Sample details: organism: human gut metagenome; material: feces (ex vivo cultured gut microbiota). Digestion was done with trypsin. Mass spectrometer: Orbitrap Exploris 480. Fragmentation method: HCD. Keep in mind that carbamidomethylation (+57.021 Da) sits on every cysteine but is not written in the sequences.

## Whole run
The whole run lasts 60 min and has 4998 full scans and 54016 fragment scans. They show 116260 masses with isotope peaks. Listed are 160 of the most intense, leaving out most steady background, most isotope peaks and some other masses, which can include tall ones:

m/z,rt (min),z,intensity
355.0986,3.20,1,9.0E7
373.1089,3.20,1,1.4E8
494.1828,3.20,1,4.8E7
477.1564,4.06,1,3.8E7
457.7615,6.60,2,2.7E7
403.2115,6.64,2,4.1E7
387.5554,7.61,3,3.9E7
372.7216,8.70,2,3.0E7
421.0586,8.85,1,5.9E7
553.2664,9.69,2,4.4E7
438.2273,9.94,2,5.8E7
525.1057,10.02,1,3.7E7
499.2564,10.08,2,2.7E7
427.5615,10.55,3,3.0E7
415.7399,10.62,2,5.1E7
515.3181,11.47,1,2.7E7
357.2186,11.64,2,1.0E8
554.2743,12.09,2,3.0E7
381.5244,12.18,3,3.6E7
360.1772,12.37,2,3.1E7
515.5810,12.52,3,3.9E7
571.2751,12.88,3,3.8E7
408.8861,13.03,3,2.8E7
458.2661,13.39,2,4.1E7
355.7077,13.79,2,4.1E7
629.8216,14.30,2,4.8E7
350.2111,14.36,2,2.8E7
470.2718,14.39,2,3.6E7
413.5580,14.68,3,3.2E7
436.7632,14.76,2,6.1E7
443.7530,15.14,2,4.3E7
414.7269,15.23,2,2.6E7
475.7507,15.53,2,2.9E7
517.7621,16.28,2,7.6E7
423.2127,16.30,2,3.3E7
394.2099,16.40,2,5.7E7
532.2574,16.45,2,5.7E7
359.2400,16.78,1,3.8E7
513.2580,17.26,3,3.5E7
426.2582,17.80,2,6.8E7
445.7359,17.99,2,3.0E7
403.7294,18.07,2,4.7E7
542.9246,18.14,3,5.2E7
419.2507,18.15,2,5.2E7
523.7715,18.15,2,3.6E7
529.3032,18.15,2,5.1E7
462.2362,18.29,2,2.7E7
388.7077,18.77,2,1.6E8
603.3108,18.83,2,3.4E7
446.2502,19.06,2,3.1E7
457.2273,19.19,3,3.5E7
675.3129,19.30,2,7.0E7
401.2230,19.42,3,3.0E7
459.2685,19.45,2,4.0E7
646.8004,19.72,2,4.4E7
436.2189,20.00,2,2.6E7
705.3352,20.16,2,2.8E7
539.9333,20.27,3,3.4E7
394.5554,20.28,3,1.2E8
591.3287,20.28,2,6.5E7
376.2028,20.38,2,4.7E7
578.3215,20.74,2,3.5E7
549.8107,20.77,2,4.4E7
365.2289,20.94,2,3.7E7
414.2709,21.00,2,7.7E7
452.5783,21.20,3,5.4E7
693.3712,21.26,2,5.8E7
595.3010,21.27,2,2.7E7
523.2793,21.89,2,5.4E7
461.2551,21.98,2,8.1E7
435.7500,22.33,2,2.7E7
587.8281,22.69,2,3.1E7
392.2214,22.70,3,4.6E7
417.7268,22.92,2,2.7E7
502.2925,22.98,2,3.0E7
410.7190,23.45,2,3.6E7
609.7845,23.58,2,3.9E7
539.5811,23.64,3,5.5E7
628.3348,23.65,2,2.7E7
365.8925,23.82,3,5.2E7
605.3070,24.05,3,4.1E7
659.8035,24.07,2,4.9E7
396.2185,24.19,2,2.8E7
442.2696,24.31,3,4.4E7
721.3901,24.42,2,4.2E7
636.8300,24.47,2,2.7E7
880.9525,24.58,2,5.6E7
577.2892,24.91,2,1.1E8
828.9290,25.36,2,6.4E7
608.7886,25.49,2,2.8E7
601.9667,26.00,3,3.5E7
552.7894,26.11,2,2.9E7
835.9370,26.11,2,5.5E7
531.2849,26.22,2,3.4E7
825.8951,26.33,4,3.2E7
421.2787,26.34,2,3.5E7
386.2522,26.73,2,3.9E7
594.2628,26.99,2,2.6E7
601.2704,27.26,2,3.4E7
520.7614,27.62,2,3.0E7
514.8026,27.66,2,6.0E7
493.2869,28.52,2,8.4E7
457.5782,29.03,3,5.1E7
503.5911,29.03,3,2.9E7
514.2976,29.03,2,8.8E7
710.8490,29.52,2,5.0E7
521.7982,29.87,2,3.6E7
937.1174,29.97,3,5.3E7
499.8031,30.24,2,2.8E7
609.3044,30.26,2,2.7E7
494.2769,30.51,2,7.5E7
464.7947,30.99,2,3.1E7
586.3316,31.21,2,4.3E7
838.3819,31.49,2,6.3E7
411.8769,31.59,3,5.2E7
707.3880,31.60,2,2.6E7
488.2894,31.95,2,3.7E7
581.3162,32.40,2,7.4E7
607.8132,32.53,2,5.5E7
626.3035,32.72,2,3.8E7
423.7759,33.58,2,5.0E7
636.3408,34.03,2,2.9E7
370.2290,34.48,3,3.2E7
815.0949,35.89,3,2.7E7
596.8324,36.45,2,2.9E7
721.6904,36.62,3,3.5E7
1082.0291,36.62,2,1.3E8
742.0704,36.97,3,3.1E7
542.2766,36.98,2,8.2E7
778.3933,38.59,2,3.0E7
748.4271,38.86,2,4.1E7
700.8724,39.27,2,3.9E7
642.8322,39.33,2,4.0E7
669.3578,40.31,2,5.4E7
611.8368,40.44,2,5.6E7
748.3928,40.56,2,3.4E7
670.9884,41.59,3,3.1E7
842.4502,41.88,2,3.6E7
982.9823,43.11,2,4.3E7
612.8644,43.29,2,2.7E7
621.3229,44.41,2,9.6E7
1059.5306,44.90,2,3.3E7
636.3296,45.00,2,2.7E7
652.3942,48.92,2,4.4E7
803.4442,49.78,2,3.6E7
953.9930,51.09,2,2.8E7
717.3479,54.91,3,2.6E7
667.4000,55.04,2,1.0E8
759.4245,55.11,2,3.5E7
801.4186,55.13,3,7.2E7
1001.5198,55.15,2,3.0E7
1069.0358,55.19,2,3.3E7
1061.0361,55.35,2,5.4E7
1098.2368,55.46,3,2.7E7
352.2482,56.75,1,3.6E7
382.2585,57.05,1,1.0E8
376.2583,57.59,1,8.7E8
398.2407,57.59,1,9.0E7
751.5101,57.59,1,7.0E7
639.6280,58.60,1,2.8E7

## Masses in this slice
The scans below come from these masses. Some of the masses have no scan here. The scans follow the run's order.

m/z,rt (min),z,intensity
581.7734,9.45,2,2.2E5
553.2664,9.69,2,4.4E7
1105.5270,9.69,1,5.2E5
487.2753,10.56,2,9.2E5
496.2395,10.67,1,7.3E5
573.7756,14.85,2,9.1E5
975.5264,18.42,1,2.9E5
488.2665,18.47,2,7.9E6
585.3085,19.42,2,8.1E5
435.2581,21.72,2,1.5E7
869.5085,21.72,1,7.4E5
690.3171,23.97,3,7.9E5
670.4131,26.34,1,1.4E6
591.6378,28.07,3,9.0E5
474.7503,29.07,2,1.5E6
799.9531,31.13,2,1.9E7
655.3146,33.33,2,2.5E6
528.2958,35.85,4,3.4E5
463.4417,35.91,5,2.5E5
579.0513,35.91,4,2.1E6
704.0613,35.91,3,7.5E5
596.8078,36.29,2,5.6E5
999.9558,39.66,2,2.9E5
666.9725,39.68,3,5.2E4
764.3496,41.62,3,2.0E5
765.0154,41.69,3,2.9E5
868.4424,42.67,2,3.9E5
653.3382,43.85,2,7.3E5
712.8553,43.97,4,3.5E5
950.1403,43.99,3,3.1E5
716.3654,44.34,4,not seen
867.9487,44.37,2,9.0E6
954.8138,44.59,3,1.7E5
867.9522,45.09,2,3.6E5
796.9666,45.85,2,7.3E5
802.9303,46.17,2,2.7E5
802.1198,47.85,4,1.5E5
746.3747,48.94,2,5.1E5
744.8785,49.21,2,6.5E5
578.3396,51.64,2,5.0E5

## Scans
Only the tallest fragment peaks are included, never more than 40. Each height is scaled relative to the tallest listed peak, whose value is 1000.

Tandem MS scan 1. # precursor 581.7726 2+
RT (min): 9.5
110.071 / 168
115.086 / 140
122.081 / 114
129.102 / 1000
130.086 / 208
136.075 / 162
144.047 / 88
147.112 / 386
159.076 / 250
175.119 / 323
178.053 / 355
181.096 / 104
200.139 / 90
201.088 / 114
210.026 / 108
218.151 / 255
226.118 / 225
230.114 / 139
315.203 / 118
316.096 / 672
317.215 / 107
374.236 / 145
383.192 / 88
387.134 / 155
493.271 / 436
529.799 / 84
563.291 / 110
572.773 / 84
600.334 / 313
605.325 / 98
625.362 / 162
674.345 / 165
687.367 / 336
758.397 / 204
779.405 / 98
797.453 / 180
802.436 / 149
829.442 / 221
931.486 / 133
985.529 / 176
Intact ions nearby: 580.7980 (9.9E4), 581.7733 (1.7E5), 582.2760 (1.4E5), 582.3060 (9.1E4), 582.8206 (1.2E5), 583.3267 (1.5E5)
Annotated peaks: 129.10 [y1-H2O], 316.10 [b3-H2O], 147.11 [y1], 687.37 [y7], 600.33 [y6], 218.15 [y2], 159.08 [a2], 829.44 [y9], 130.09 [y1-NH3], 758.40 [y8], 387.13 [b4-H2O], 374.24 [y4], 317.22 [y3], 200.14 [y2-H2O], 383.19 [int. PEGV], 572.77 [precursor-H2O++]
Suggested sequence: EGM(+15.99)AASPEGVAK, probability 99%
Looks chimeric with: SAAEKDAEIAR, 2+, precursor 580.80. Ions: 175.12 [y1], 230.11 [b3], 674.35 [y6], 802.44 [y7], 931.49 [y8]

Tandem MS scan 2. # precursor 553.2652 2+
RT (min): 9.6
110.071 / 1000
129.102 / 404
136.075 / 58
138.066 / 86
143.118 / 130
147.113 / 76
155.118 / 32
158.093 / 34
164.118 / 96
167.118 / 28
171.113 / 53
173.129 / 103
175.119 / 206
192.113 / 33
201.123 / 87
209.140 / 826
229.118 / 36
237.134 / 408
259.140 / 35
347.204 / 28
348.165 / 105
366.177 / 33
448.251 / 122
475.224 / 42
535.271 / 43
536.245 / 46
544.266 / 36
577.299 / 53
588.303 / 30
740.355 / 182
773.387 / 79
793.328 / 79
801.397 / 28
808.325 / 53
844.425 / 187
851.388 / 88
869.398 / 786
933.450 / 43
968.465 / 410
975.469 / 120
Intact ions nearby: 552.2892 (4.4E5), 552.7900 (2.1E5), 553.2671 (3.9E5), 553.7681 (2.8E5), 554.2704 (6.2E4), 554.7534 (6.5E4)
Annotated peaks: 110.07 [imm(H)], 209.14 [a2], 869.40 [y7], 968.47 [y8], 237.13 [b2], 175.12 [y1], 740.36 [y6], 448.25 [y4], 348.17 [b3-H2O], 851.39 [y7-H2O], 201.12 [int. VE-CO], 136.08 [imm(Y)], 577.30 [y5], 229.12 [int. VE], 544.27 [precursor-H2O++], 259.14 [y2-NH3], 158.09 [y1-NH3], 366.18 [b3], 347.20 [y3]
Suggested sequence: HVEYETATR, probability 99%

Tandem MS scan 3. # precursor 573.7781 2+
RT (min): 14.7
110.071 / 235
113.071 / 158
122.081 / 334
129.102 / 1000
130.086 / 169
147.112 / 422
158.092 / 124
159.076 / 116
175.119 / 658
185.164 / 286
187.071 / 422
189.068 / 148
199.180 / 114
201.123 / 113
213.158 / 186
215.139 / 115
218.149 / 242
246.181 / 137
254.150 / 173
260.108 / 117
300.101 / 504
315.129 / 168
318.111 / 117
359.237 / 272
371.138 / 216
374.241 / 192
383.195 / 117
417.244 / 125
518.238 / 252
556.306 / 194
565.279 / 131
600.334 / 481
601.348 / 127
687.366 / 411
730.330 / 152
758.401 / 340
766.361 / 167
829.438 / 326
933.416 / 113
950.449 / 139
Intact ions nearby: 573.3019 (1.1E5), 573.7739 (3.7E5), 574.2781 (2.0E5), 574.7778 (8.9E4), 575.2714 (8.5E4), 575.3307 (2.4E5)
Compared with scan 1, the neutral mass is about 15.99 Da lighter. The peaks in common include that scan's y1, y2, y4, y6, y7, y8 and y9.
Annotated peaks: 129.10 [y1-H2O], 300.10 [b3-H2O], 600.33 [y6], 147.11 [y1], 187.07 [b2], 687.37 [y7], 758.40 [y8], 829.44 [y9], 218.15 [y2], 371.14 [b4-H2O], 374.24 [y4], 130.09 [y1-NH3], 189.07 [int. GM], 318.11 [b3], 159.08 [a2], 201.12 [y2-NH3]
Suggested sequence: EGMAASPEGVAK, probability 99%

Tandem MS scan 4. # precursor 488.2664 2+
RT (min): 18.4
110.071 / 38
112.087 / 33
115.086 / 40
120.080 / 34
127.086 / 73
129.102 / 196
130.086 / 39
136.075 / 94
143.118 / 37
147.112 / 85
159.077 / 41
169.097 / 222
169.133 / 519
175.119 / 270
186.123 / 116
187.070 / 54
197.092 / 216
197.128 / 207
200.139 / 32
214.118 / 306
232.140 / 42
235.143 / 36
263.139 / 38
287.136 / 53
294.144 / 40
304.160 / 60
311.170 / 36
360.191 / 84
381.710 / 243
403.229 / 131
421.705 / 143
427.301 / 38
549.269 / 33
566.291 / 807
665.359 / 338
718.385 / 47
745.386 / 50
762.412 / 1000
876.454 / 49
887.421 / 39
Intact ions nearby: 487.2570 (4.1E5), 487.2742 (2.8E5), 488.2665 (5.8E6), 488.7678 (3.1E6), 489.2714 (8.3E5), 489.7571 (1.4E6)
Annotated peaks: 762.41 [y6], 566.29 [y4], 169.13 [int. PV-CO], 665.36 [y5], 214.12 [b2], 175.12 [y1], 381.71 [y6++], 197.09 [b2-NH3], 197.13 [int. PV], 403.23 [y3], 186.12 [a2], 136.08 [imm(Y)], 360.19 [int. PVY], 304.16 [y2], 287.14 [y2-NH3], 745.39 [y6-NH3], 876.45 [y7], 294.14 [b3-NH3], 263.14 [int. VY], 235.14 [int. VY-CO], 311.17 [b3], 112.09 [imm(R-NH3)], 549.27 [y4-NH3]
Suggested sequence: VNPVYVER, probability 99%

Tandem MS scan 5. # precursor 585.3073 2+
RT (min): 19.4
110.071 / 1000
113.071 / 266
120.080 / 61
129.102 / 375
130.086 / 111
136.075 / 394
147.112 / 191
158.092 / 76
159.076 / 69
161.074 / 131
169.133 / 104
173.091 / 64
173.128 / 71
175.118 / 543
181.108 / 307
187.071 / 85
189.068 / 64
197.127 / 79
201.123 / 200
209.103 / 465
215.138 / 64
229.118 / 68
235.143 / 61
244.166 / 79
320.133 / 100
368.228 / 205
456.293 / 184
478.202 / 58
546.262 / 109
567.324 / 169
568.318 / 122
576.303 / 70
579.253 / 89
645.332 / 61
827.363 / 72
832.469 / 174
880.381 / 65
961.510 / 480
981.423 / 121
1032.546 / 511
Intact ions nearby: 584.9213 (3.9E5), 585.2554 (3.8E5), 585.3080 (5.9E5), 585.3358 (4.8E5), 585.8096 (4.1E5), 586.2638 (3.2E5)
Annotated peaks: 110.07 [imm(H)], 175.12 [y1], 1032.55 [y9], 961.51 [y8], 209.10 [b2], 181.11 [a2], 832.47 [y7], 320.13 [b3-H2O], 158.09 [y1-NH3], 576.30 [precursor-H2O++]
Suggested sequence: HAECSVLVVR, probability 90%

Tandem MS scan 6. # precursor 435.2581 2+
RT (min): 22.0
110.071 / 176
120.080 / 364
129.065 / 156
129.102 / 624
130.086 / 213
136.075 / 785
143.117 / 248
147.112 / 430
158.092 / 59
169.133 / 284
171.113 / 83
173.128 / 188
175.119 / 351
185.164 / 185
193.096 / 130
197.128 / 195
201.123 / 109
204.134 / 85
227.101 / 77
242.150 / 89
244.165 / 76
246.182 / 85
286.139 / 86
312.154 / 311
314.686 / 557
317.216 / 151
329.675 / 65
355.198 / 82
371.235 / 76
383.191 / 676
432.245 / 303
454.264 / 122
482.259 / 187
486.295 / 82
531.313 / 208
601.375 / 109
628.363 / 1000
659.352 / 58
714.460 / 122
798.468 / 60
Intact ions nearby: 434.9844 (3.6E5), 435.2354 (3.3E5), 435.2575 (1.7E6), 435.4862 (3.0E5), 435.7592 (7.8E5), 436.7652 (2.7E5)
Annotated peaks: 628.36 [y6], 383.19 [int. PVDA], 129.10 [y1-H2O], 314.69 [y6++], 147.11 [y1], 312.15 [int. PVD], 432.25 [y4], 130.09 [y1-NH3], 531.31 [y5], 482.26 [int. PVDAV], 129.07 [b2], 317.22 [y3], 242.15 [b3], 286.14 [int. VDA], 246.18 [y2], 798.47 [y8]
Suggested sequence: AGLPVDAVK, probability 99%

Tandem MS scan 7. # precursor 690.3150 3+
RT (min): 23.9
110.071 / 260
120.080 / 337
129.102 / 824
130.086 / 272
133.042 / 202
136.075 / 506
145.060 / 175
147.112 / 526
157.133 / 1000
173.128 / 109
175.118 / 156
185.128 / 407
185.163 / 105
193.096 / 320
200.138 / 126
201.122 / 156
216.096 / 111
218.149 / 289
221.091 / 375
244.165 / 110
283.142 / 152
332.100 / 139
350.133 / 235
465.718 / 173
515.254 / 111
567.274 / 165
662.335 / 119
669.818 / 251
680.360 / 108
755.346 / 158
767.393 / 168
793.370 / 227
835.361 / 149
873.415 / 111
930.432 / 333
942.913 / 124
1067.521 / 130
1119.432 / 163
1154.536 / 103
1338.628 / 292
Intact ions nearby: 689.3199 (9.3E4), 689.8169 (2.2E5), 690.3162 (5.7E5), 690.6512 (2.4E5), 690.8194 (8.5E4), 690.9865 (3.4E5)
Annotated peaks: 157.13 [a2], 129.10 [y1-H2O], 147.11 [y1], 136.08 [imm(Y)], 185.13 [b2], 221.09 [int. GY], 193.10 [int. GY-CO], 1338.63 [y12], 218.15 [y2], 130.09 [y1-NH3], 110.07 [imm(H)], 669.82 [y12++], 350.13 [int. GYE], 133.04 [imm(C(cam))], 145.06 [int. SG], 767.39 [y7], 567.27 [y5], 755.35 [y14++], 201.12 [y2-NH3], 835.36 [y15++], 332.10 [int. CGN], 1067.52 [y9], 200.14 [y2-H2O], 942.91 [y18++], 216.10 [int. SGA], 244.17 [a3], 680.36 [y6], 1154.54 [y10]
Suggested sequence: ALSGACGNPSSHYSIGYEAK, probability 99%

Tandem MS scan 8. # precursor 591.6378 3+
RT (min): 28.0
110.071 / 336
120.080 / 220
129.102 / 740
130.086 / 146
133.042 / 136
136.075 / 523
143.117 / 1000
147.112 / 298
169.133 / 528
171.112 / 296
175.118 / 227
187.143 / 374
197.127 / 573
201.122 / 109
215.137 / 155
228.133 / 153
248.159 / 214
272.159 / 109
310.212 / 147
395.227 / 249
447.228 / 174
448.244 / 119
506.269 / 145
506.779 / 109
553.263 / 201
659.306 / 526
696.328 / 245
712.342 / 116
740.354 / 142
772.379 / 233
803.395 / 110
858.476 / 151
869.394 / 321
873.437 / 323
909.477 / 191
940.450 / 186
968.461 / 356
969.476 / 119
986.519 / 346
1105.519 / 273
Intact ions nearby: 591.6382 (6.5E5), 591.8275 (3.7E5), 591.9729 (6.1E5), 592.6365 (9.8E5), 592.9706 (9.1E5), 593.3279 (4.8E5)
Annotated peaks: 129.10 [y1-H2O], 136.08 [imm(Y)], 147.11 [y1], 395.23 [y3], 120.08 [imm(F)], 248.16 [y2], 130.09 [y1-NH3], 133.04 [imm(C(cam))], 448.24 [y7++]
Suggested sequence: YKQGVGTGSCNLIFTK, probability 90%
Looks chimeric with: PVITLPDGSQR, 2+, precursor 591.83. Ions: 175.12 [y1], 197.13 [b2], 310.21 [b3], 447.23 [y4], 659.31 [y6], 873.44 [y8]

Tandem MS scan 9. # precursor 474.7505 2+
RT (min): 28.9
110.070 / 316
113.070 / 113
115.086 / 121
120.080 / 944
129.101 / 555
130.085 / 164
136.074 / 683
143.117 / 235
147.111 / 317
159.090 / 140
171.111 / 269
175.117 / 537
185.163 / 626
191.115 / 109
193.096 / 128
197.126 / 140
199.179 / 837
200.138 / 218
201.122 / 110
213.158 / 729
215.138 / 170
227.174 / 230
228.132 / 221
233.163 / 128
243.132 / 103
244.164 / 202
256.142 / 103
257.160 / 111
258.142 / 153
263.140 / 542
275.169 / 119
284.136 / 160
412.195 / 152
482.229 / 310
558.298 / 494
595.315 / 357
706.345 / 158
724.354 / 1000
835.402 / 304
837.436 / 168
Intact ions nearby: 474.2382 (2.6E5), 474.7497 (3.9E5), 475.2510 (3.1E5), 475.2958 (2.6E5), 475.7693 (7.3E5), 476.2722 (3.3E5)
Annotated peaks: 136.07 [imm(Y)], 129.10 [y1-H2O], 558.30 [y4], 147.11 [y1], 835.40 [y7], 171.11 [b2], 143.12 [a2], 228.13 [b3], 200.14 [a3], 130.09 [y1-NH3], 258.14 [y2-NH3], 412.20 [int. PWQ], 159.09 [imm(W)], 275.17 [y2], 257.16 [y2-H2O]
Suggested sequence: LGGYPWQK, probability 99%

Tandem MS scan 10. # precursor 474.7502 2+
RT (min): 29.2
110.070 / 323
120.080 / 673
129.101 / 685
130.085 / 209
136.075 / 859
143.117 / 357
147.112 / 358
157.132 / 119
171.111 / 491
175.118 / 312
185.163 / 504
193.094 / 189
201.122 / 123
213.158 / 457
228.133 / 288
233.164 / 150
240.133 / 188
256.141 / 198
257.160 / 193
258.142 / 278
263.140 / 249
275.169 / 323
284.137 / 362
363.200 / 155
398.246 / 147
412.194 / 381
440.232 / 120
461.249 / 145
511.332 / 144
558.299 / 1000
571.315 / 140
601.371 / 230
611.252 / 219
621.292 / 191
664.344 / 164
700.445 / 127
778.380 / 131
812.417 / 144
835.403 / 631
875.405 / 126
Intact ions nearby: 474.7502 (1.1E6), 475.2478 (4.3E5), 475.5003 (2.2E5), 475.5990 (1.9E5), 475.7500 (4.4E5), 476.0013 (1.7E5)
The same precursor as scan 9 and at about the same time. The peaks in common include that scan's b2, b3, y1, y2, y4 and y7.
Annotated peaks: 558.30 [y4], 136.08 [imm(Y)], 129.10 [y1-H2O], 835.40 [y7], 171.11 [b2], 412.19 [int. PWQ], 284.14 [int. PW], 147.11 [y1], 143.12 [a2], 275.17 [y2], 228.13 [b3], 258.14 [y2-NH3], 130.09 [y1-NH3], 256.14 [int. PW-CO], 257.16 [y2-H2O], 461.25 [y3], 778.38 [y6]
Suggested sequence: LGGYPWQK, probability 99%

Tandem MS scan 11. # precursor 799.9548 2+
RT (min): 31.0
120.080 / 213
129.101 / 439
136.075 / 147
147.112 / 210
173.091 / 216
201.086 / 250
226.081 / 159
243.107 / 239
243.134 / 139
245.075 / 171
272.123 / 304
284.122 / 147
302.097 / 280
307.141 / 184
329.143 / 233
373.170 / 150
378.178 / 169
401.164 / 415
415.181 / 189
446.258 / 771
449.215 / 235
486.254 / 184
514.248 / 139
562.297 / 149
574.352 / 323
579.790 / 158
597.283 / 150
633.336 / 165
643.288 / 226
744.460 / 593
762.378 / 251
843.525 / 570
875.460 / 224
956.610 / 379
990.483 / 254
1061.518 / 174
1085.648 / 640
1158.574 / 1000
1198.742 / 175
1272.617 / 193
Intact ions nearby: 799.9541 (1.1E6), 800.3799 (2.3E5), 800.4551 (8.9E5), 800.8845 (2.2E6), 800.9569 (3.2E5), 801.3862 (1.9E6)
Annotated peaks: 1085.65 [y10], 843.53 [y8], 401.16 [b4], 956.61 [y9], 201.09 [b2], 643.29 [b6], 173.09 [a2], 486.25 [a5], 1198.74 [y11], 373.17 [a4], 514.25 [b5]
Suggested sequence: AEEAIELAGSLLARR, probability 35% or anything else, probability 65%

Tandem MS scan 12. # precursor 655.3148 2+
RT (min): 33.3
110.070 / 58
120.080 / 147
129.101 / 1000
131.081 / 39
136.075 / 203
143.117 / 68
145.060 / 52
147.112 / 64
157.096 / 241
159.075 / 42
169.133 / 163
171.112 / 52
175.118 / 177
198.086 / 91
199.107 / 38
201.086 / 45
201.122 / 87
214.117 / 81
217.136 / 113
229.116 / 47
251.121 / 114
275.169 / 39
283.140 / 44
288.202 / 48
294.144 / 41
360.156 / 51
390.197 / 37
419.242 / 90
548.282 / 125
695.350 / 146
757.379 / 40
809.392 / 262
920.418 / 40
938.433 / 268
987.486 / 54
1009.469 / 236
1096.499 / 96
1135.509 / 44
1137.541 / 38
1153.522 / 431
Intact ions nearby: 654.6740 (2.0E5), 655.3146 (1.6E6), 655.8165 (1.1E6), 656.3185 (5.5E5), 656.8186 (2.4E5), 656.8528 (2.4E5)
Annotated peaks: 129.10 [a2], 1153.52 [y10], 938.43 [y7], 809.39 [y6], 157.10 [b2], 1009.47 [y8], 175.12 [y1], 120.08 [imm(F)], 695.35 [y5], 548.28 [y4], 1096.50 [y9], 419.24 [y3], 214.12 [b3], 145.06 [int. GS], 288.20 [y2], 201.09 [int. AE], 283.14 [b4-H2O], 1135.51 [b11], 159.08 [int. SA], 920.42 [y7-H2O], 131.08 [int. SA-CO]
Suggested sequence: GVGSAENFEMLR, probability 99%

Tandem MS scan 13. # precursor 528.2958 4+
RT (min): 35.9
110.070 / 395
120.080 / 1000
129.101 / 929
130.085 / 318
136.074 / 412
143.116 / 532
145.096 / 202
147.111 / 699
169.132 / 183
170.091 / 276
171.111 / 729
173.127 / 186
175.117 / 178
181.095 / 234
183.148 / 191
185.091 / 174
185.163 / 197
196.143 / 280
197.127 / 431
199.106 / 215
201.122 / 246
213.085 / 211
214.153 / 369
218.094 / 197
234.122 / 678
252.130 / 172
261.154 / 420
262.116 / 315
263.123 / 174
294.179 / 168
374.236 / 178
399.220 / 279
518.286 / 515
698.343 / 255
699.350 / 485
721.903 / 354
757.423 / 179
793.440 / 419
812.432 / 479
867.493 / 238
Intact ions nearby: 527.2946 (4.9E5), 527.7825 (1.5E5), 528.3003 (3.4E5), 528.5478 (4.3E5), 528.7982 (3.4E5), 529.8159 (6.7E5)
Annotated peaks: 129.10 [y1-H2O], 171.11 [b2], 147.11 [y1], 143.12 [a2], 261.15 [y2], 110.07 [imm(H)], 721.90 [y13++], 130.09 [y1-NH3], 399.22 [b4], 867.49 [y8], 757.42 [y14++], 374.24 [y3]
Suggested sequence: LGLDPTAPDIHIGHTVVLNK, probability 90%

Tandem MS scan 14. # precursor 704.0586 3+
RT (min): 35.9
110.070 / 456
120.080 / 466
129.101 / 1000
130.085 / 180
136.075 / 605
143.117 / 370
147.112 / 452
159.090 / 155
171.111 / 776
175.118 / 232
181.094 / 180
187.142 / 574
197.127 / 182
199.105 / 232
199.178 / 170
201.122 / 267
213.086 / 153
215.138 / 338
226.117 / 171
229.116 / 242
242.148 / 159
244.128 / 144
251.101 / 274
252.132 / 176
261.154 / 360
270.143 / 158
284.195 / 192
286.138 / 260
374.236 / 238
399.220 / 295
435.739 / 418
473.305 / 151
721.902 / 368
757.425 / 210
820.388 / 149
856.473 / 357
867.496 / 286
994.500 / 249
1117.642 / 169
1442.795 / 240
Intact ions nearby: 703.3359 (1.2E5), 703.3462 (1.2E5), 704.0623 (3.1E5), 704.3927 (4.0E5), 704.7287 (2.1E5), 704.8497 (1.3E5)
Same neutral mass as scan 13, in a different charge state and at about the same time. Recurring here: scan 13's b2, b4, y1, y2, y3, y8, y13++ and y14++.
Annotated peaks: 129.10 [y1-H2O], 171.11 [b2], 110.07 [imm(H)], 147.11 [y1], 143.12 [a2], 721.90 [y13++], 261.15 [y2], 856.47 [y16++], 399.22 [b4], 867.50 [y8], 201.12 [int. TV], 286.14 [int. GLD], 229.12 [int. LD], 1442.80 [y13], 374.24 [y3], 199.11 [int. PT], 757.43 [y14++], 284.20 [b3], 181.09 [int. PT-H2O], 130.09 [y1-NH3], 252.13 [int. PTA-H2O], 1117.64 [y10], 270.14 [int. PTA], 213.09 [int. DP], 473.31 [y4], 244.13 [y2-NH3]
Suggested sequence: LGLDPTAPDIHIGHTVVLNK, probability 99%

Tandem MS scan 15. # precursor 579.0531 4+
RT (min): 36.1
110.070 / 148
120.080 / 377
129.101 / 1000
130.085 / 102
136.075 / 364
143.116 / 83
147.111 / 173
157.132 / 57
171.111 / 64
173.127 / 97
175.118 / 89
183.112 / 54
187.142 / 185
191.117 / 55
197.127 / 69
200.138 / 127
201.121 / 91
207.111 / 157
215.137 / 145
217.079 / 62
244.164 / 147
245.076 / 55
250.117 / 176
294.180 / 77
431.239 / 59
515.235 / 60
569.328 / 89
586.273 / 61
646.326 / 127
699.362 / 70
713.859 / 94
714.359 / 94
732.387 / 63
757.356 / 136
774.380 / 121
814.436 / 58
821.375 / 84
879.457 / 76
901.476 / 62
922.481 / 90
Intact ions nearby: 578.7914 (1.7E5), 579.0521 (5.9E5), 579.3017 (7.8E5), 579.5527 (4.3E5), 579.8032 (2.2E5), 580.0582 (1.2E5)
Annotated peaks: 129.10 [y1-H2O], 120.08 [imm(F)], 147.11 [y1], 110.07 [imm(H)], 757.36 [y6-NH3], 200.14 [b2], 646.33 [y5], 774.38 [y6], 130.09 [y1-NH3], 714.36 [b13++ isotope], 713.86 [b13++], 294.18 [y2], 699.36 [b7], 586.27 [b6], 515.24 [b5], 431.24 [y3], 183.11 [b2-NH3]
Suggested sequence: AKDEAALKQELNDLQNTHFK, probability 90%

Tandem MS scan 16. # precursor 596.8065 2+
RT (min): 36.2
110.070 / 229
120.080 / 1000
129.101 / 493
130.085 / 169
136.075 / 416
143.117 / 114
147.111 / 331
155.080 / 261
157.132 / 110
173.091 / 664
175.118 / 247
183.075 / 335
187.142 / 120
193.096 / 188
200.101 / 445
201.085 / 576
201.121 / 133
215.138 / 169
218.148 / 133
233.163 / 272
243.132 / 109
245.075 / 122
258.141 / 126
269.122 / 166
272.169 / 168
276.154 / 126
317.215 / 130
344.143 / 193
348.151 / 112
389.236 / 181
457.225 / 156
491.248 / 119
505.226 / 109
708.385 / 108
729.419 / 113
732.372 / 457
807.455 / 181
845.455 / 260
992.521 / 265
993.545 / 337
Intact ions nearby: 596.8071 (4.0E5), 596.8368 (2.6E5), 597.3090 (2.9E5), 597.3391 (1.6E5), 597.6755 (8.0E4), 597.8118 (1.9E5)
Annotated peaks: 120.08 [imm(F)], 173.09 [a2], 201.09 [b2], 129.10 [y1-H2O], 732.37 [y6], 183.08 [b2-H2O], 147.11 [y1], 992.52 [y8], 845.46 [y7], 344.14 [int. DEV], 389.24 [y3], 215.14 [int. IE-CO], 130.09 [y1-NH3], 457.23 [int. IDEV], 276.15 [y2], 258.14 [y2-H2O], 245.08 [int. DE], 348.15 [b3], 505.23 [int. EFID], 243.13 [int. IE]
Suggested sequence: AEFIDEVIEK, probability 95%

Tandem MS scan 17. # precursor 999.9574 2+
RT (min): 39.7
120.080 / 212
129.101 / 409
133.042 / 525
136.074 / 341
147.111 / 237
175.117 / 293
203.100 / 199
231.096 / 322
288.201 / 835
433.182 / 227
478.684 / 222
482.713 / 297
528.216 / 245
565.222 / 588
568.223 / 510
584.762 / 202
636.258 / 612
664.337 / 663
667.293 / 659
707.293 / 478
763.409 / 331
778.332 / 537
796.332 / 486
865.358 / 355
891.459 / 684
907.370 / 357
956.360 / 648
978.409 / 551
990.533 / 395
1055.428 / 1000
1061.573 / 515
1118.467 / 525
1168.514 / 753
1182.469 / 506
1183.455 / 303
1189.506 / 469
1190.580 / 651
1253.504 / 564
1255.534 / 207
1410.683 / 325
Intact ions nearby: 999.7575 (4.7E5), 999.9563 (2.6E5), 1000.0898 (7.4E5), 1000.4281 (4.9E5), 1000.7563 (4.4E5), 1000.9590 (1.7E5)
Annotated peaks: 288.20 [y2], 891.46 [y8], 664.34 [y6], 1061.57 [y10], 990.53 [y9], 136.07 [imm(Y)], 763.41 [y7], 1410.68 [y13], 231.10 [b2], 175.12 [y1], 120.08 [imm(F)], 203.10 [a2]
Suggested sequence: TEENDGYEAVQVGFGDIR, probability 99%
Looks chimeric with: HACGAAVECVISDTCIAGM(+15.99)AEAAACEEK, 3+, precursor 999.75. Ions: 147.11 [y1], 565.22 [y4], 568.22 [b6], 636.26 [y5], 667.29 [b7], 707.29 [y6], 778.33 [y7], 796.33 [b8], 907.37 [y8], 956.36 [b9], 978.41 [y9], 1055.43 [b10], 1168.51 [b11], 1182.47 [y11], 1253.50 [y12]

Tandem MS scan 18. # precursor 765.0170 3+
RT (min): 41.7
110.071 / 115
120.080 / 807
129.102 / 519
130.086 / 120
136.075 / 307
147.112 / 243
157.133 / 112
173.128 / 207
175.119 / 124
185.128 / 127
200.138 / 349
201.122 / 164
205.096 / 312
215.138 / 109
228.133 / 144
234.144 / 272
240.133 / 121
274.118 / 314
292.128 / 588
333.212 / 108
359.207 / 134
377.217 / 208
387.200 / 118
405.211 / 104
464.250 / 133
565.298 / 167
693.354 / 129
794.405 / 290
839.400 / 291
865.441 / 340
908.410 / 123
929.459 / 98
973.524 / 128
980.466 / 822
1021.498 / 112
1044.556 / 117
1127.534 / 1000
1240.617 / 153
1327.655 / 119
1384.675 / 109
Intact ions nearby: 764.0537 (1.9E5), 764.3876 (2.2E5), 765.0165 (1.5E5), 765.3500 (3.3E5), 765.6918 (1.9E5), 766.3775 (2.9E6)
Annotated peaks: -
Suggested sequence: none found

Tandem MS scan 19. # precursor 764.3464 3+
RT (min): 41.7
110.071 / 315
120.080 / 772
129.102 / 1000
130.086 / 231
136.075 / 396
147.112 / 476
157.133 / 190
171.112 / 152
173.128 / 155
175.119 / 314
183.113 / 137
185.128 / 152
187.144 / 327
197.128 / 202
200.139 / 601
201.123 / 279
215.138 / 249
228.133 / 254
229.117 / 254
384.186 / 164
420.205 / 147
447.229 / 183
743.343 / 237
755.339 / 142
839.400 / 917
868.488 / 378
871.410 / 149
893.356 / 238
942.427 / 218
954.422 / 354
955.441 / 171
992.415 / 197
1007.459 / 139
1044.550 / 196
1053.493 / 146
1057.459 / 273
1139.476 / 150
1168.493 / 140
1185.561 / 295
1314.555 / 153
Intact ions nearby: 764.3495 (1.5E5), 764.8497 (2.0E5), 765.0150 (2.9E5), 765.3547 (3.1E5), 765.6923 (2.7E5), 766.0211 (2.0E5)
Annotated peaks: 839.40 [y7], 120.08 [imm(F)], 954.42 [y8], 175.12 [y1], 893.36 [b8], 992.42 [b9], 1139.48 [b10], 420.21 [y7++], 1053.49 [y9]
Suggested sequence: DSFADKNDVM(+15.99)VVDPSADFFR, probability 90%

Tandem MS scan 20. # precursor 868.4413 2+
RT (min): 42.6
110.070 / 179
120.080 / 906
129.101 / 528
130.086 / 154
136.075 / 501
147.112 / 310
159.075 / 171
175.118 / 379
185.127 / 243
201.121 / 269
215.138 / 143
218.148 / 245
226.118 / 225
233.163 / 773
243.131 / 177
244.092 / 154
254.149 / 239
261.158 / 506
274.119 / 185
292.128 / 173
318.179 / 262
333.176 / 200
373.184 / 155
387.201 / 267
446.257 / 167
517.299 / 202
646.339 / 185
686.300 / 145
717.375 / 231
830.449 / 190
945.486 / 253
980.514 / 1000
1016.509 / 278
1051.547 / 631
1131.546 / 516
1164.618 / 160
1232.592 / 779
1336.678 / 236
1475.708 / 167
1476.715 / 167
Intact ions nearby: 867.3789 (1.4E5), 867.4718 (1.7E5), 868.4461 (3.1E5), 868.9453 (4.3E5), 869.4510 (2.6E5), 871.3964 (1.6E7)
Annotated peaks: 120.08 [imm(F)], 1232.59 [y12], 233.16 [a2], 129.10 [y1-H2O], 1131.55 [y11], 261.16 [b2], 147.11 [y1], 1016.51 [y10], 201.12 [y2-NH3], 387.20 [b4-H2O], 318.18 [b3], 945.49 [y9], 218.15 [y2], 185.13 [int. IA], 717.38 [y7], 517.30 [y5], 333.18 [y3], 830.45 [y8], 646.34 [y6], 274.12 [int. FGS-H2O], 292.13 [int. FGS], 446.26 [y4], 1475.71 [y15], 1476.72 [y15 isotope], 130.09 [y1-NH3]
Suggested sequence: LFGSVTN(+0.98)ADIAEAIDAK, probability 99%

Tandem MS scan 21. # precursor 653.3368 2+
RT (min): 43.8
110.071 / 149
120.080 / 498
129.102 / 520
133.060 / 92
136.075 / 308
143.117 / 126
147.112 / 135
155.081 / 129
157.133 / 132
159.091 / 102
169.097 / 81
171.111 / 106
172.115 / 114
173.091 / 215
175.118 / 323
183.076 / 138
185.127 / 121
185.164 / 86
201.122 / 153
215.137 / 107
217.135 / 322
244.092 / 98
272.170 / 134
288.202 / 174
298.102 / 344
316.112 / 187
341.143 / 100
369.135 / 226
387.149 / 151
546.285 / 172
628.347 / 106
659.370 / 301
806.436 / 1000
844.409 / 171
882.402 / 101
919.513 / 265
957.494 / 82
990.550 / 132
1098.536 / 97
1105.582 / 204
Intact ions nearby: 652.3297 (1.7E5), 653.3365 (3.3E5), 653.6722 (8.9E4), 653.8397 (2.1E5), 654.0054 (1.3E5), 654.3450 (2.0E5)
Annotated peaks: 806.44 [y6], 120.08 [imm(F)], 298.10 [b3-H2O], 175.12 [y1], 659.37 [y5], 919.51 [y7], 369.14 [b4-H2O], 173.09 [a2], 1105.58 [y9], 316.11 [b3], 288.20 [y2], 546.29 [y4], 387.15 [b4], 183.08 [b2-H2O], 990.55 [y8], 157.13 [int. AI-CO], 185.13 [int. AI]
Suggested sequence: EADAIFIEELR, probability 99%

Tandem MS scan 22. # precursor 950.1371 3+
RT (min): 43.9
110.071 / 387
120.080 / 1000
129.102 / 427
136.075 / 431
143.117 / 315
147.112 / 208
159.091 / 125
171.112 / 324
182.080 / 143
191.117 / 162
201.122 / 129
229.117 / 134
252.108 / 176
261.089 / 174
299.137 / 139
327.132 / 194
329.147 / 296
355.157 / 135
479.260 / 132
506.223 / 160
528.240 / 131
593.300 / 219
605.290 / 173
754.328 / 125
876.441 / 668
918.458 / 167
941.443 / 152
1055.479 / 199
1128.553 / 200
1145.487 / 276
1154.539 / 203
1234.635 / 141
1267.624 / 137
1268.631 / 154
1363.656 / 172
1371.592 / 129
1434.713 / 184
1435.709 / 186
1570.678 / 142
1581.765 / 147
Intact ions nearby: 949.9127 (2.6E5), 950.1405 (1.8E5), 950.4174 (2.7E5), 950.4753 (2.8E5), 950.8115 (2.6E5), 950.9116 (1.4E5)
Annotated peaks: 120.08 [imm(F)], 876.44 [y8], 136.08 [imm(Y)], 129.10 [y1-H2O], 110.07 [imm(H)], 171.11 [int. GL], 143.12 [int. GL-CO], 593.30 [b5], 147.11 [y1], 1154.54 [b10], 1128.55 [y20++], 1055.48 [b9], 1435.71 [y13 isotope], 1434.71 [y13], 252.11 [int. HN], 1363.66 [y12], 1268.63 [b11 isotope], 1581.77 [y14], 1234.64 [y11], 1267.62 [b11], 229.12 [b2], 479.26 [b4], 528.24 [b9++], 201.12 [a2]
Suggested sequence: EVLHNPSYDVLFAEETKPGLEGFEK, probability 90%

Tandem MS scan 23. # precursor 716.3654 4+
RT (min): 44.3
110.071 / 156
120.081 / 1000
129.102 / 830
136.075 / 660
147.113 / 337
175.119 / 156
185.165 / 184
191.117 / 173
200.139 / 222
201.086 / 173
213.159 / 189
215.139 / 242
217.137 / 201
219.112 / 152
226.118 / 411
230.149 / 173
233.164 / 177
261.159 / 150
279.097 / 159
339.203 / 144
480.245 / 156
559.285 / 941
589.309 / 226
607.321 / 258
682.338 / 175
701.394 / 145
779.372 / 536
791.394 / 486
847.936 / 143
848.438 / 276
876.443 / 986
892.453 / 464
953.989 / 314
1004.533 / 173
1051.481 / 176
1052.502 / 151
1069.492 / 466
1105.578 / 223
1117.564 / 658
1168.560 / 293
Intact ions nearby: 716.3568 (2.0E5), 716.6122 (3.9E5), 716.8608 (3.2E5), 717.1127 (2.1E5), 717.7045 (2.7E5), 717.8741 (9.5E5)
Annotated peaks: 120.08 [imm(F)], 876.44 [y8], 129.10 [y1-H2O], 136.08 [imm(Y)], 791.39 [b7], 1069.49 [b9], 147.11 [y1], 1168.56 [b10], 848.44 [y15++ isotope], 607.32 [b5], 215.14 [a2], 589.31 [b5-H2O], 1105.58 [y10], 213.16 [int. VL], 185.17 [int. VL-CO], 233.16 [int. LF-CO], 1051.48 [b9-H2O], 682.34 [y12++], 201.09 [int. AE], 191.12 [int. FA-CO], 1004.53 [y9], 230.15 [int. TK], 279.10 [int. YD], 110.07 [imm(H)], 480.25 [y4], 219.11 [int. FA], 261.16 [int. LF], 847.94 [y15++]
Suggested sequence: E(+14.02)VLHNPSYDVLFAEETKPGLEGFEK, probability 30% or EVLHNPSYD(+14.02)VLFAEETKPGLEGFEK, probability 10% or anything else, probability 60%

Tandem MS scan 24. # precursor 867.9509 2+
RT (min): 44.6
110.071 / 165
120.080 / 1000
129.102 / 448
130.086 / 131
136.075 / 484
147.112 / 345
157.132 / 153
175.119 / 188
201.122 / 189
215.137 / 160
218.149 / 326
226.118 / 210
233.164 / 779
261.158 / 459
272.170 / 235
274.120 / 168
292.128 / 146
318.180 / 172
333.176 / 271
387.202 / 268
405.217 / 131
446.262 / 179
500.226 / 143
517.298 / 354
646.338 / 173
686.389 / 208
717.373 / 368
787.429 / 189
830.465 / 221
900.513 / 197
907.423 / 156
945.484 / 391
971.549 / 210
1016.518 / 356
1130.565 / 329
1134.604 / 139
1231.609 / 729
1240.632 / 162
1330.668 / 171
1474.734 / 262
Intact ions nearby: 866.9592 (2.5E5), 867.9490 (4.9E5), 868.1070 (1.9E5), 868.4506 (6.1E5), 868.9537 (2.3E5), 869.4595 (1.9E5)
Against scan 20, the neutral mass is about 0.98 Da lighter. The peaks in common include scan 20's y3, y4, y5, y6, y7, y8, y9 and y10. Moved by the same mass: that scan's y11 to 1130.57, y12 to 1231.61, y15 to 1474.73.
Annotated peaks: 120.08 [imm(F)], 233.16 [a2], 1231.61 [y12], 261.16 [b2], 129.10 [y1-H2O], 945.48 [y9], 717.37 [y7], 1016.52 [y10], 517.30 [y5], 147.11 [y1], 1130.57 [y11], 218.15 [y2], 333.18 [y3], 387.20 [b4-H2O], 1474.73 [y15], 830.47 [y8], 201.12 [y2-NH3], 446.26 [y4], 646.34 [y6], 318.18 [b3], 1330.67 [y13], 274.12 [int. FGS-H2O], 292.13 [int. FGS], 130.09 [y1-NH3], 405.22 [b4]
Suggested sequence: LFGSVTNADIAEAIDAK, probability 99%
Looks chimeric with: NHDTGVSPVFAGGVEYAITPEIATR, 3+, precursor 867.77. Ions: 175.12 [y1], 787.43 [y7], 900.51 [y8], 907.42 [b9], 971.55 [y9], 1134.60 [y10]

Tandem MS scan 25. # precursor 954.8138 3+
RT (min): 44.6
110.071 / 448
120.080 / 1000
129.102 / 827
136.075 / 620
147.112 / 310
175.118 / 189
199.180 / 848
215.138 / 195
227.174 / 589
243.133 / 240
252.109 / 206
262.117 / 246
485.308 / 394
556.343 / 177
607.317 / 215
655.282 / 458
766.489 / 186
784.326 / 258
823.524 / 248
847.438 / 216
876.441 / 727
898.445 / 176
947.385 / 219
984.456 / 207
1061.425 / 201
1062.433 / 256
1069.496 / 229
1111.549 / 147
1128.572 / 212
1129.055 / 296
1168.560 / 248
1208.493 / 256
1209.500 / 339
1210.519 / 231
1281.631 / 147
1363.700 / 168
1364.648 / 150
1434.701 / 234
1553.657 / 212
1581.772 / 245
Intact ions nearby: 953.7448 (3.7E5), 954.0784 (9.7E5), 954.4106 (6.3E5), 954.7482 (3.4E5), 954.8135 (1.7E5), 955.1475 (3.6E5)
Annotated peaks: 120.08 [imm(F)], 129.10 [y1-H2O], 876.44 [y8], 136.08 [imm(Y)], 110.07 [imm(H)], 147.11 [y1], 1168.56 [b10], 1581.77 [y14], 243.13 [b2], 1434.70 [y13], 1069.50 [b9], 607.32 [b5], 252.11 [int. HN], 215.14 [a2], 1281.63 [b11]
Suggested sequence: E(+14.02)VLHNPSYDVLFAEETKPGLEGFEK, probability 40% or anything else, probability 60%

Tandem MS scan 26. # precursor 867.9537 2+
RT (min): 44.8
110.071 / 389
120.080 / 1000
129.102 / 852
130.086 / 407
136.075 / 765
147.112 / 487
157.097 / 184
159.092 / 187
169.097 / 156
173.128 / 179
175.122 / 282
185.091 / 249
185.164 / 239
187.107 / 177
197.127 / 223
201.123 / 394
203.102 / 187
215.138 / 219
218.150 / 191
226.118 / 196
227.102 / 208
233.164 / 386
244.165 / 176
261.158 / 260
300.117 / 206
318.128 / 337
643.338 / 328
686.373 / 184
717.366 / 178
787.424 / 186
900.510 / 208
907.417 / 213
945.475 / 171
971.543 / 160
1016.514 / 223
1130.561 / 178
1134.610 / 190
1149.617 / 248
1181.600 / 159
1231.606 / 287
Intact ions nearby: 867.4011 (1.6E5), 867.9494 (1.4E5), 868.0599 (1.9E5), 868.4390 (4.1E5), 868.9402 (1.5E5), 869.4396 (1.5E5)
Same precursor as scan 24 and at about the same time. The peaks in common include that scan's b2, y1, y2, y7, y9, y10, y11 and y12.
Annotated peaks: 120.08 [imm(F)], 129.10 [y1-H2O], 147.11 [y1], 130.09 [y1-NH3], 201.12 [y2-NH3], 233.16 [a2], 1231.61 [y12], 261.16 [b2], 1016.51 [y10], 218.15 [y2], 1130.56 [y11], 717.37 [y7], 945.48 [y9]
Suggested sequence: LFGSVTNADIAEAIDAK, probability 99%

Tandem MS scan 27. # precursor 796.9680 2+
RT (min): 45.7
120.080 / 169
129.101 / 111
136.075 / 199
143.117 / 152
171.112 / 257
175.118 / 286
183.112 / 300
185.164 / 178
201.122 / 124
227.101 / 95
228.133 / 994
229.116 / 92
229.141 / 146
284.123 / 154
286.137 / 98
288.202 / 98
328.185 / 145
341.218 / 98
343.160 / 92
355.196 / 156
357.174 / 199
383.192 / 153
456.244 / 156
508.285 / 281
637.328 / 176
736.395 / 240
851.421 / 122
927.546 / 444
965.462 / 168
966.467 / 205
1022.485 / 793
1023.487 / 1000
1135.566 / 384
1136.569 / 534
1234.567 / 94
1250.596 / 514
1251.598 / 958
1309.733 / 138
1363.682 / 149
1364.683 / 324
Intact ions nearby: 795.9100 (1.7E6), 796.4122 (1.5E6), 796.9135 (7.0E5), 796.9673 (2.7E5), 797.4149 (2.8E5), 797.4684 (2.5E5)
Annotated peaks: 927.55 [y9], 171.11 [b2], 143.12 [a2], 1309.73 [y13], 129.10 [y1-H2O]
Suggested sequence: AVLPEGVPVLAIEASK, probability 60% or anything else, probability 40%
Looks chimeric with: GAVIDLGNDVEGYLR, 2+, precursor 795.91. Ions: 175.12 [y1], 228.13 [b3], 288.20 [y2], 341.22 [b4], 456.24 [b5], 508.29 [y4], 637.33 [y5], 736.40 [y6], 851.42 [y7], 1022.49 [y9], 1135.57 [y10], 1250.60 [y11], 1363.68 [y12]

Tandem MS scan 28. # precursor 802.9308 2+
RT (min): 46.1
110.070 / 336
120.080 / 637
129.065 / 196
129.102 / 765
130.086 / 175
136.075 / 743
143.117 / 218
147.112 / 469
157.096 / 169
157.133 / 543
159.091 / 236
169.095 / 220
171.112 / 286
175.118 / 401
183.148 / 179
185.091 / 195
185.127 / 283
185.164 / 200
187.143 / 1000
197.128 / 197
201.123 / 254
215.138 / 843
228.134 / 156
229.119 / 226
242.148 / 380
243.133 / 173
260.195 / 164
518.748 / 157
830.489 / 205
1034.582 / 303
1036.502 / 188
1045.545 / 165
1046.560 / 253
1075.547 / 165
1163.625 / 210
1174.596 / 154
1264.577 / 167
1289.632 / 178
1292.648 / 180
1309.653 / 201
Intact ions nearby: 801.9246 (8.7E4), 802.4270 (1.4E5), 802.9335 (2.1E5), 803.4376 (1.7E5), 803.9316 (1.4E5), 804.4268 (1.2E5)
Annotated peaks: 129.10 [y1-H2O], 120.08 [imm(F)], 157.13 [a2], 147.11 [y1], 242.15 [b3], 1034.58 [y10], 185.13 [b2], 1163.63 [y11], 830.49 [y8], 130.09 [y1-NH3]
Suggested sequence: AIGAEEGFTGVVDLVK, probability 90%

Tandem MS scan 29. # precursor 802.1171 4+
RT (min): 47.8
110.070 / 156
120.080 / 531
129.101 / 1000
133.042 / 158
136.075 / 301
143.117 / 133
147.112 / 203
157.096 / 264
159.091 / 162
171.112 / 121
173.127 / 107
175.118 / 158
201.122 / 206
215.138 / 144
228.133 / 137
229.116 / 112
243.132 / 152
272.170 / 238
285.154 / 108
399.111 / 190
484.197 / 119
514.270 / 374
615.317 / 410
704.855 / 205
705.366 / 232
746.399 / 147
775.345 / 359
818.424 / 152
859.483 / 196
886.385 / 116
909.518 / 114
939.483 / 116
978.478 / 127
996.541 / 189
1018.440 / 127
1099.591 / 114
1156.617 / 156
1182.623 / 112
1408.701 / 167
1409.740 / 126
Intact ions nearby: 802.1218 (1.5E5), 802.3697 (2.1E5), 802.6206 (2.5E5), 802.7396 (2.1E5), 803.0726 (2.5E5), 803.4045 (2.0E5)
Annotated peaks: 129.10 [a2], 120.08 [imm(F)], 615.32 [y6], 514.27 [y5], 775.35 [y7], 157.10 [b2], 272.17 [y2], 201.12 [int. LS], 133.04 [imm(C(cam))], 175.12 [y1], 110.07 [imm(H)], 228.13 [int. VQ], 886.39 [y8-NH3], 285.15 [b3], 173.13 [int. LS-CO]
Suggested sequence: GVQEADFLAHVDKLSEDAFDDQCTGANPR, probability 90%
Looks chimeric with: QGDDIEILNPEWHIATLGEGAK, 3+, precursor 802.74. Ions: 147.11 [y1], 746.40 [y8], 859.48 [y9], 996.54 [y10], 1182.62 [y11]

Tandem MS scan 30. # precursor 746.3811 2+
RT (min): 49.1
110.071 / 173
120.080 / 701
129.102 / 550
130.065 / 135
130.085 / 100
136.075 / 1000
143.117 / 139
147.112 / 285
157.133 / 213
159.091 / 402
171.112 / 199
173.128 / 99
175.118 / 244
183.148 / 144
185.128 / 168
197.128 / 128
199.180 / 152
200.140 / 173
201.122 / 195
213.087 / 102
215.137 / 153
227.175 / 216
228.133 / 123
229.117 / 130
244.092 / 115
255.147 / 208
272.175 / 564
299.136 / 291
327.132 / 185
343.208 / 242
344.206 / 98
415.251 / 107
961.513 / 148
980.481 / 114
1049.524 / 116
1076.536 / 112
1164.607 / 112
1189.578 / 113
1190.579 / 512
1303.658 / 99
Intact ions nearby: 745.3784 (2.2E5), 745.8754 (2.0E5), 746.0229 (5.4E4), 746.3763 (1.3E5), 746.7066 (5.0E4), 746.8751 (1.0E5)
Annotated peaks: 120.08 [imm(F)], 272.18 [y2], 1190.58 [y10], 159.09 [imm(W)], 175.12 [y1], 343.21 [y3], 255.15 [y2-NH3], 1303.66 [y11]
Suggested sequence: WIN(+0.98)DFELLDAPR via the M+2 peak, probability 25% or WINDFELLDAPR via the M+3 peak, probability 15% or YYAIDFTLDEIK via the M+1 peak, probability 5% or anything else, probability 55%

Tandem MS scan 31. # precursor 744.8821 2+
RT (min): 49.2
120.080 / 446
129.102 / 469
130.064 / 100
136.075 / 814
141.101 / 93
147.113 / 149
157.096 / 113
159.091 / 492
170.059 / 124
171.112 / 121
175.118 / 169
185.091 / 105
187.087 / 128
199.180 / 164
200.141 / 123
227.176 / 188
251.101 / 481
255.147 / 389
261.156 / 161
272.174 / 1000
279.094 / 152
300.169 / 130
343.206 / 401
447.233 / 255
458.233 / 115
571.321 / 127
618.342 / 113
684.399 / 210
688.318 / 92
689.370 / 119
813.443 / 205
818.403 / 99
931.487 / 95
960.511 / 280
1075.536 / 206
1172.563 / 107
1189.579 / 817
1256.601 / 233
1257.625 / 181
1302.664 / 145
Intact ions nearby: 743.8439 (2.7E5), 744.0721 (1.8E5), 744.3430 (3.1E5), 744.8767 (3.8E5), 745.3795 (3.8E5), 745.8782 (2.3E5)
Annotated peaks: 1189.58 [y10], 159.09 [imm(W)], 120.08 [imm(F)], 343.21 [y3], 255.15 [y2-NH3], 960.51 [y8], 684.40 [y6], 1075.54 [y9], 813.44 [y7], 227.18 [int. LL], 175.12 [y1], 199.18 [int. LL-CO], 1302.66 [y11], 300.17 [b2], 571.32 [y5], 458.23 [y4], 1172.56 [y10-NH3]
Suggested sequence: WINDFELLDAPR, probability 99%
Looks chimeric with: DYYNLEEIWGGK, 2+, precursor 743.84. Ions: 147.11 [y1], 261.16 [y3], 279.09 [b2], 447.23 [y4], 818.40 [y7], 931.49 [y8]

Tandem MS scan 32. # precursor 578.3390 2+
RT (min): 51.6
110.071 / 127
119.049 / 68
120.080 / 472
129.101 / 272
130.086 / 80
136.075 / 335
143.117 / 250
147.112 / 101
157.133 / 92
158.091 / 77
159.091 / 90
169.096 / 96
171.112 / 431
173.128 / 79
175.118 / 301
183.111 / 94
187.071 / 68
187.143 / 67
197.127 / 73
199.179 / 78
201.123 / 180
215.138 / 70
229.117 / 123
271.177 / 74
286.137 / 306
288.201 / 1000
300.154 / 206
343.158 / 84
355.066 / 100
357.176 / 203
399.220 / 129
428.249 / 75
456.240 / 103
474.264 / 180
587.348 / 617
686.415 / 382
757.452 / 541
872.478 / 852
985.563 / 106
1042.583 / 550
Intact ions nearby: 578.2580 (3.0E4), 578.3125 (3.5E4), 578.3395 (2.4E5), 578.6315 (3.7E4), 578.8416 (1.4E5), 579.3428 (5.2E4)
Annotated peaks: 288.20 [y2], 872.48 [y8], 587.35 [y5], 1042.58 [y10], 757.45 [y7], 171.11 [b2], 686.42 [y6], 286.14 [int. GID], 175.12 [y1], 143.12 [a2], 300.15 [int. IDA], 357.18 [int. GIDA], 474.26 [y4], 201.12 [int. ID-CO], 399.22 [b4], 229.12 [int. ID], 985.56 [y9], 158.09 [y1-NH3], 271.18 [y2-NH3], 187.07 [int. DA]
Suggested sequence: IGIDAVLADLR, probability 99%

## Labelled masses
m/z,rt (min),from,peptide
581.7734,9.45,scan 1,EGM(+15.99)AASPEGVAK
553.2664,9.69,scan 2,HVEYETATR
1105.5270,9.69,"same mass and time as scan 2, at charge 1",HVEYETATR
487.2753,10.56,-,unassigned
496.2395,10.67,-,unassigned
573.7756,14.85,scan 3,EGMAASPEGVAK
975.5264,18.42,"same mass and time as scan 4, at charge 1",VNPVYVER
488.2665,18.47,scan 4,VNPVYVER
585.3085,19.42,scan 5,HAECSVLVVR
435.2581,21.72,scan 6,AGLPVDAVK
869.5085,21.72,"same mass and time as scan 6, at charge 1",AGLPVDAVK
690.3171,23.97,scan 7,ALSGACGNPSSHYSIGYEAK
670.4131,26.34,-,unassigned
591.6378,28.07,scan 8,YKQGVGTGSCNLIFTK
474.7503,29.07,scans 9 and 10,LGGYPWQK
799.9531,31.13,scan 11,AEEAIELAGSLLARR (only a guess)
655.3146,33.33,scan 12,GVGSAENFEMLR
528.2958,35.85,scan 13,LGLDPTAPDIHIGHTVVLNK
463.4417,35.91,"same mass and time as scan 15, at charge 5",AKDEAALKQELNDLQNTHFK
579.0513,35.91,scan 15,AKDEAALKQELNDLQNTHFK
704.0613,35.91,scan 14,LGLDPTAPDIHIGHTVVLNK
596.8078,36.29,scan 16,AEFIDEVIEK
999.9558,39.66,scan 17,TEENDGYEAVQVGFGDIR
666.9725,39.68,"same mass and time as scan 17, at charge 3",TEENDGYEAVQVGFGDIR
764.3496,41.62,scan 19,DSFADKNDVM(+15.99)VVDPSADFFR
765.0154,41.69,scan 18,unassigned
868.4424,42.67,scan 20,LFGSVTN(+0.98)ADIAEAIDAK
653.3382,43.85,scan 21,EADAIFIEELR
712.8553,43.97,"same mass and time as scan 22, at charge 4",EVLHNPSYDVLFAEETKPGLEGFEK
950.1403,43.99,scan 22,EVLHNPSYDVLFAEETKPGLEGFEK
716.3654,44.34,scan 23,E(+14.02)VLHNPSYDVLFAEETKPGLEGFEK (only a guess)
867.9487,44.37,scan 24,LFGSVTNADIAEAIDAK
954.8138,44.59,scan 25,E(+14.02)VLHNPSYDVLFAEETKPGLEGFEK (only a guess)
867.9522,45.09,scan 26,LFGSVTNADIAEAIDAK
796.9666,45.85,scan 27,AVLPEGVPVLAIEASK (uncertain)
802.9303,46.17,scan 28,AIGAEEGFTGVVDLVK
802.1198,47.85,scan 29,GVQEADFLAHVDKLSEDAFDDQCTGANPR
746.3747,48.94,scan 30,WIN(+0.98)DFELLDAPR via the M+2 peak (only a guess)
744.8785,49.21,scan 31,WINDFELLDAPR
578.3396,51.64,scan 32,IGIDAVLADLR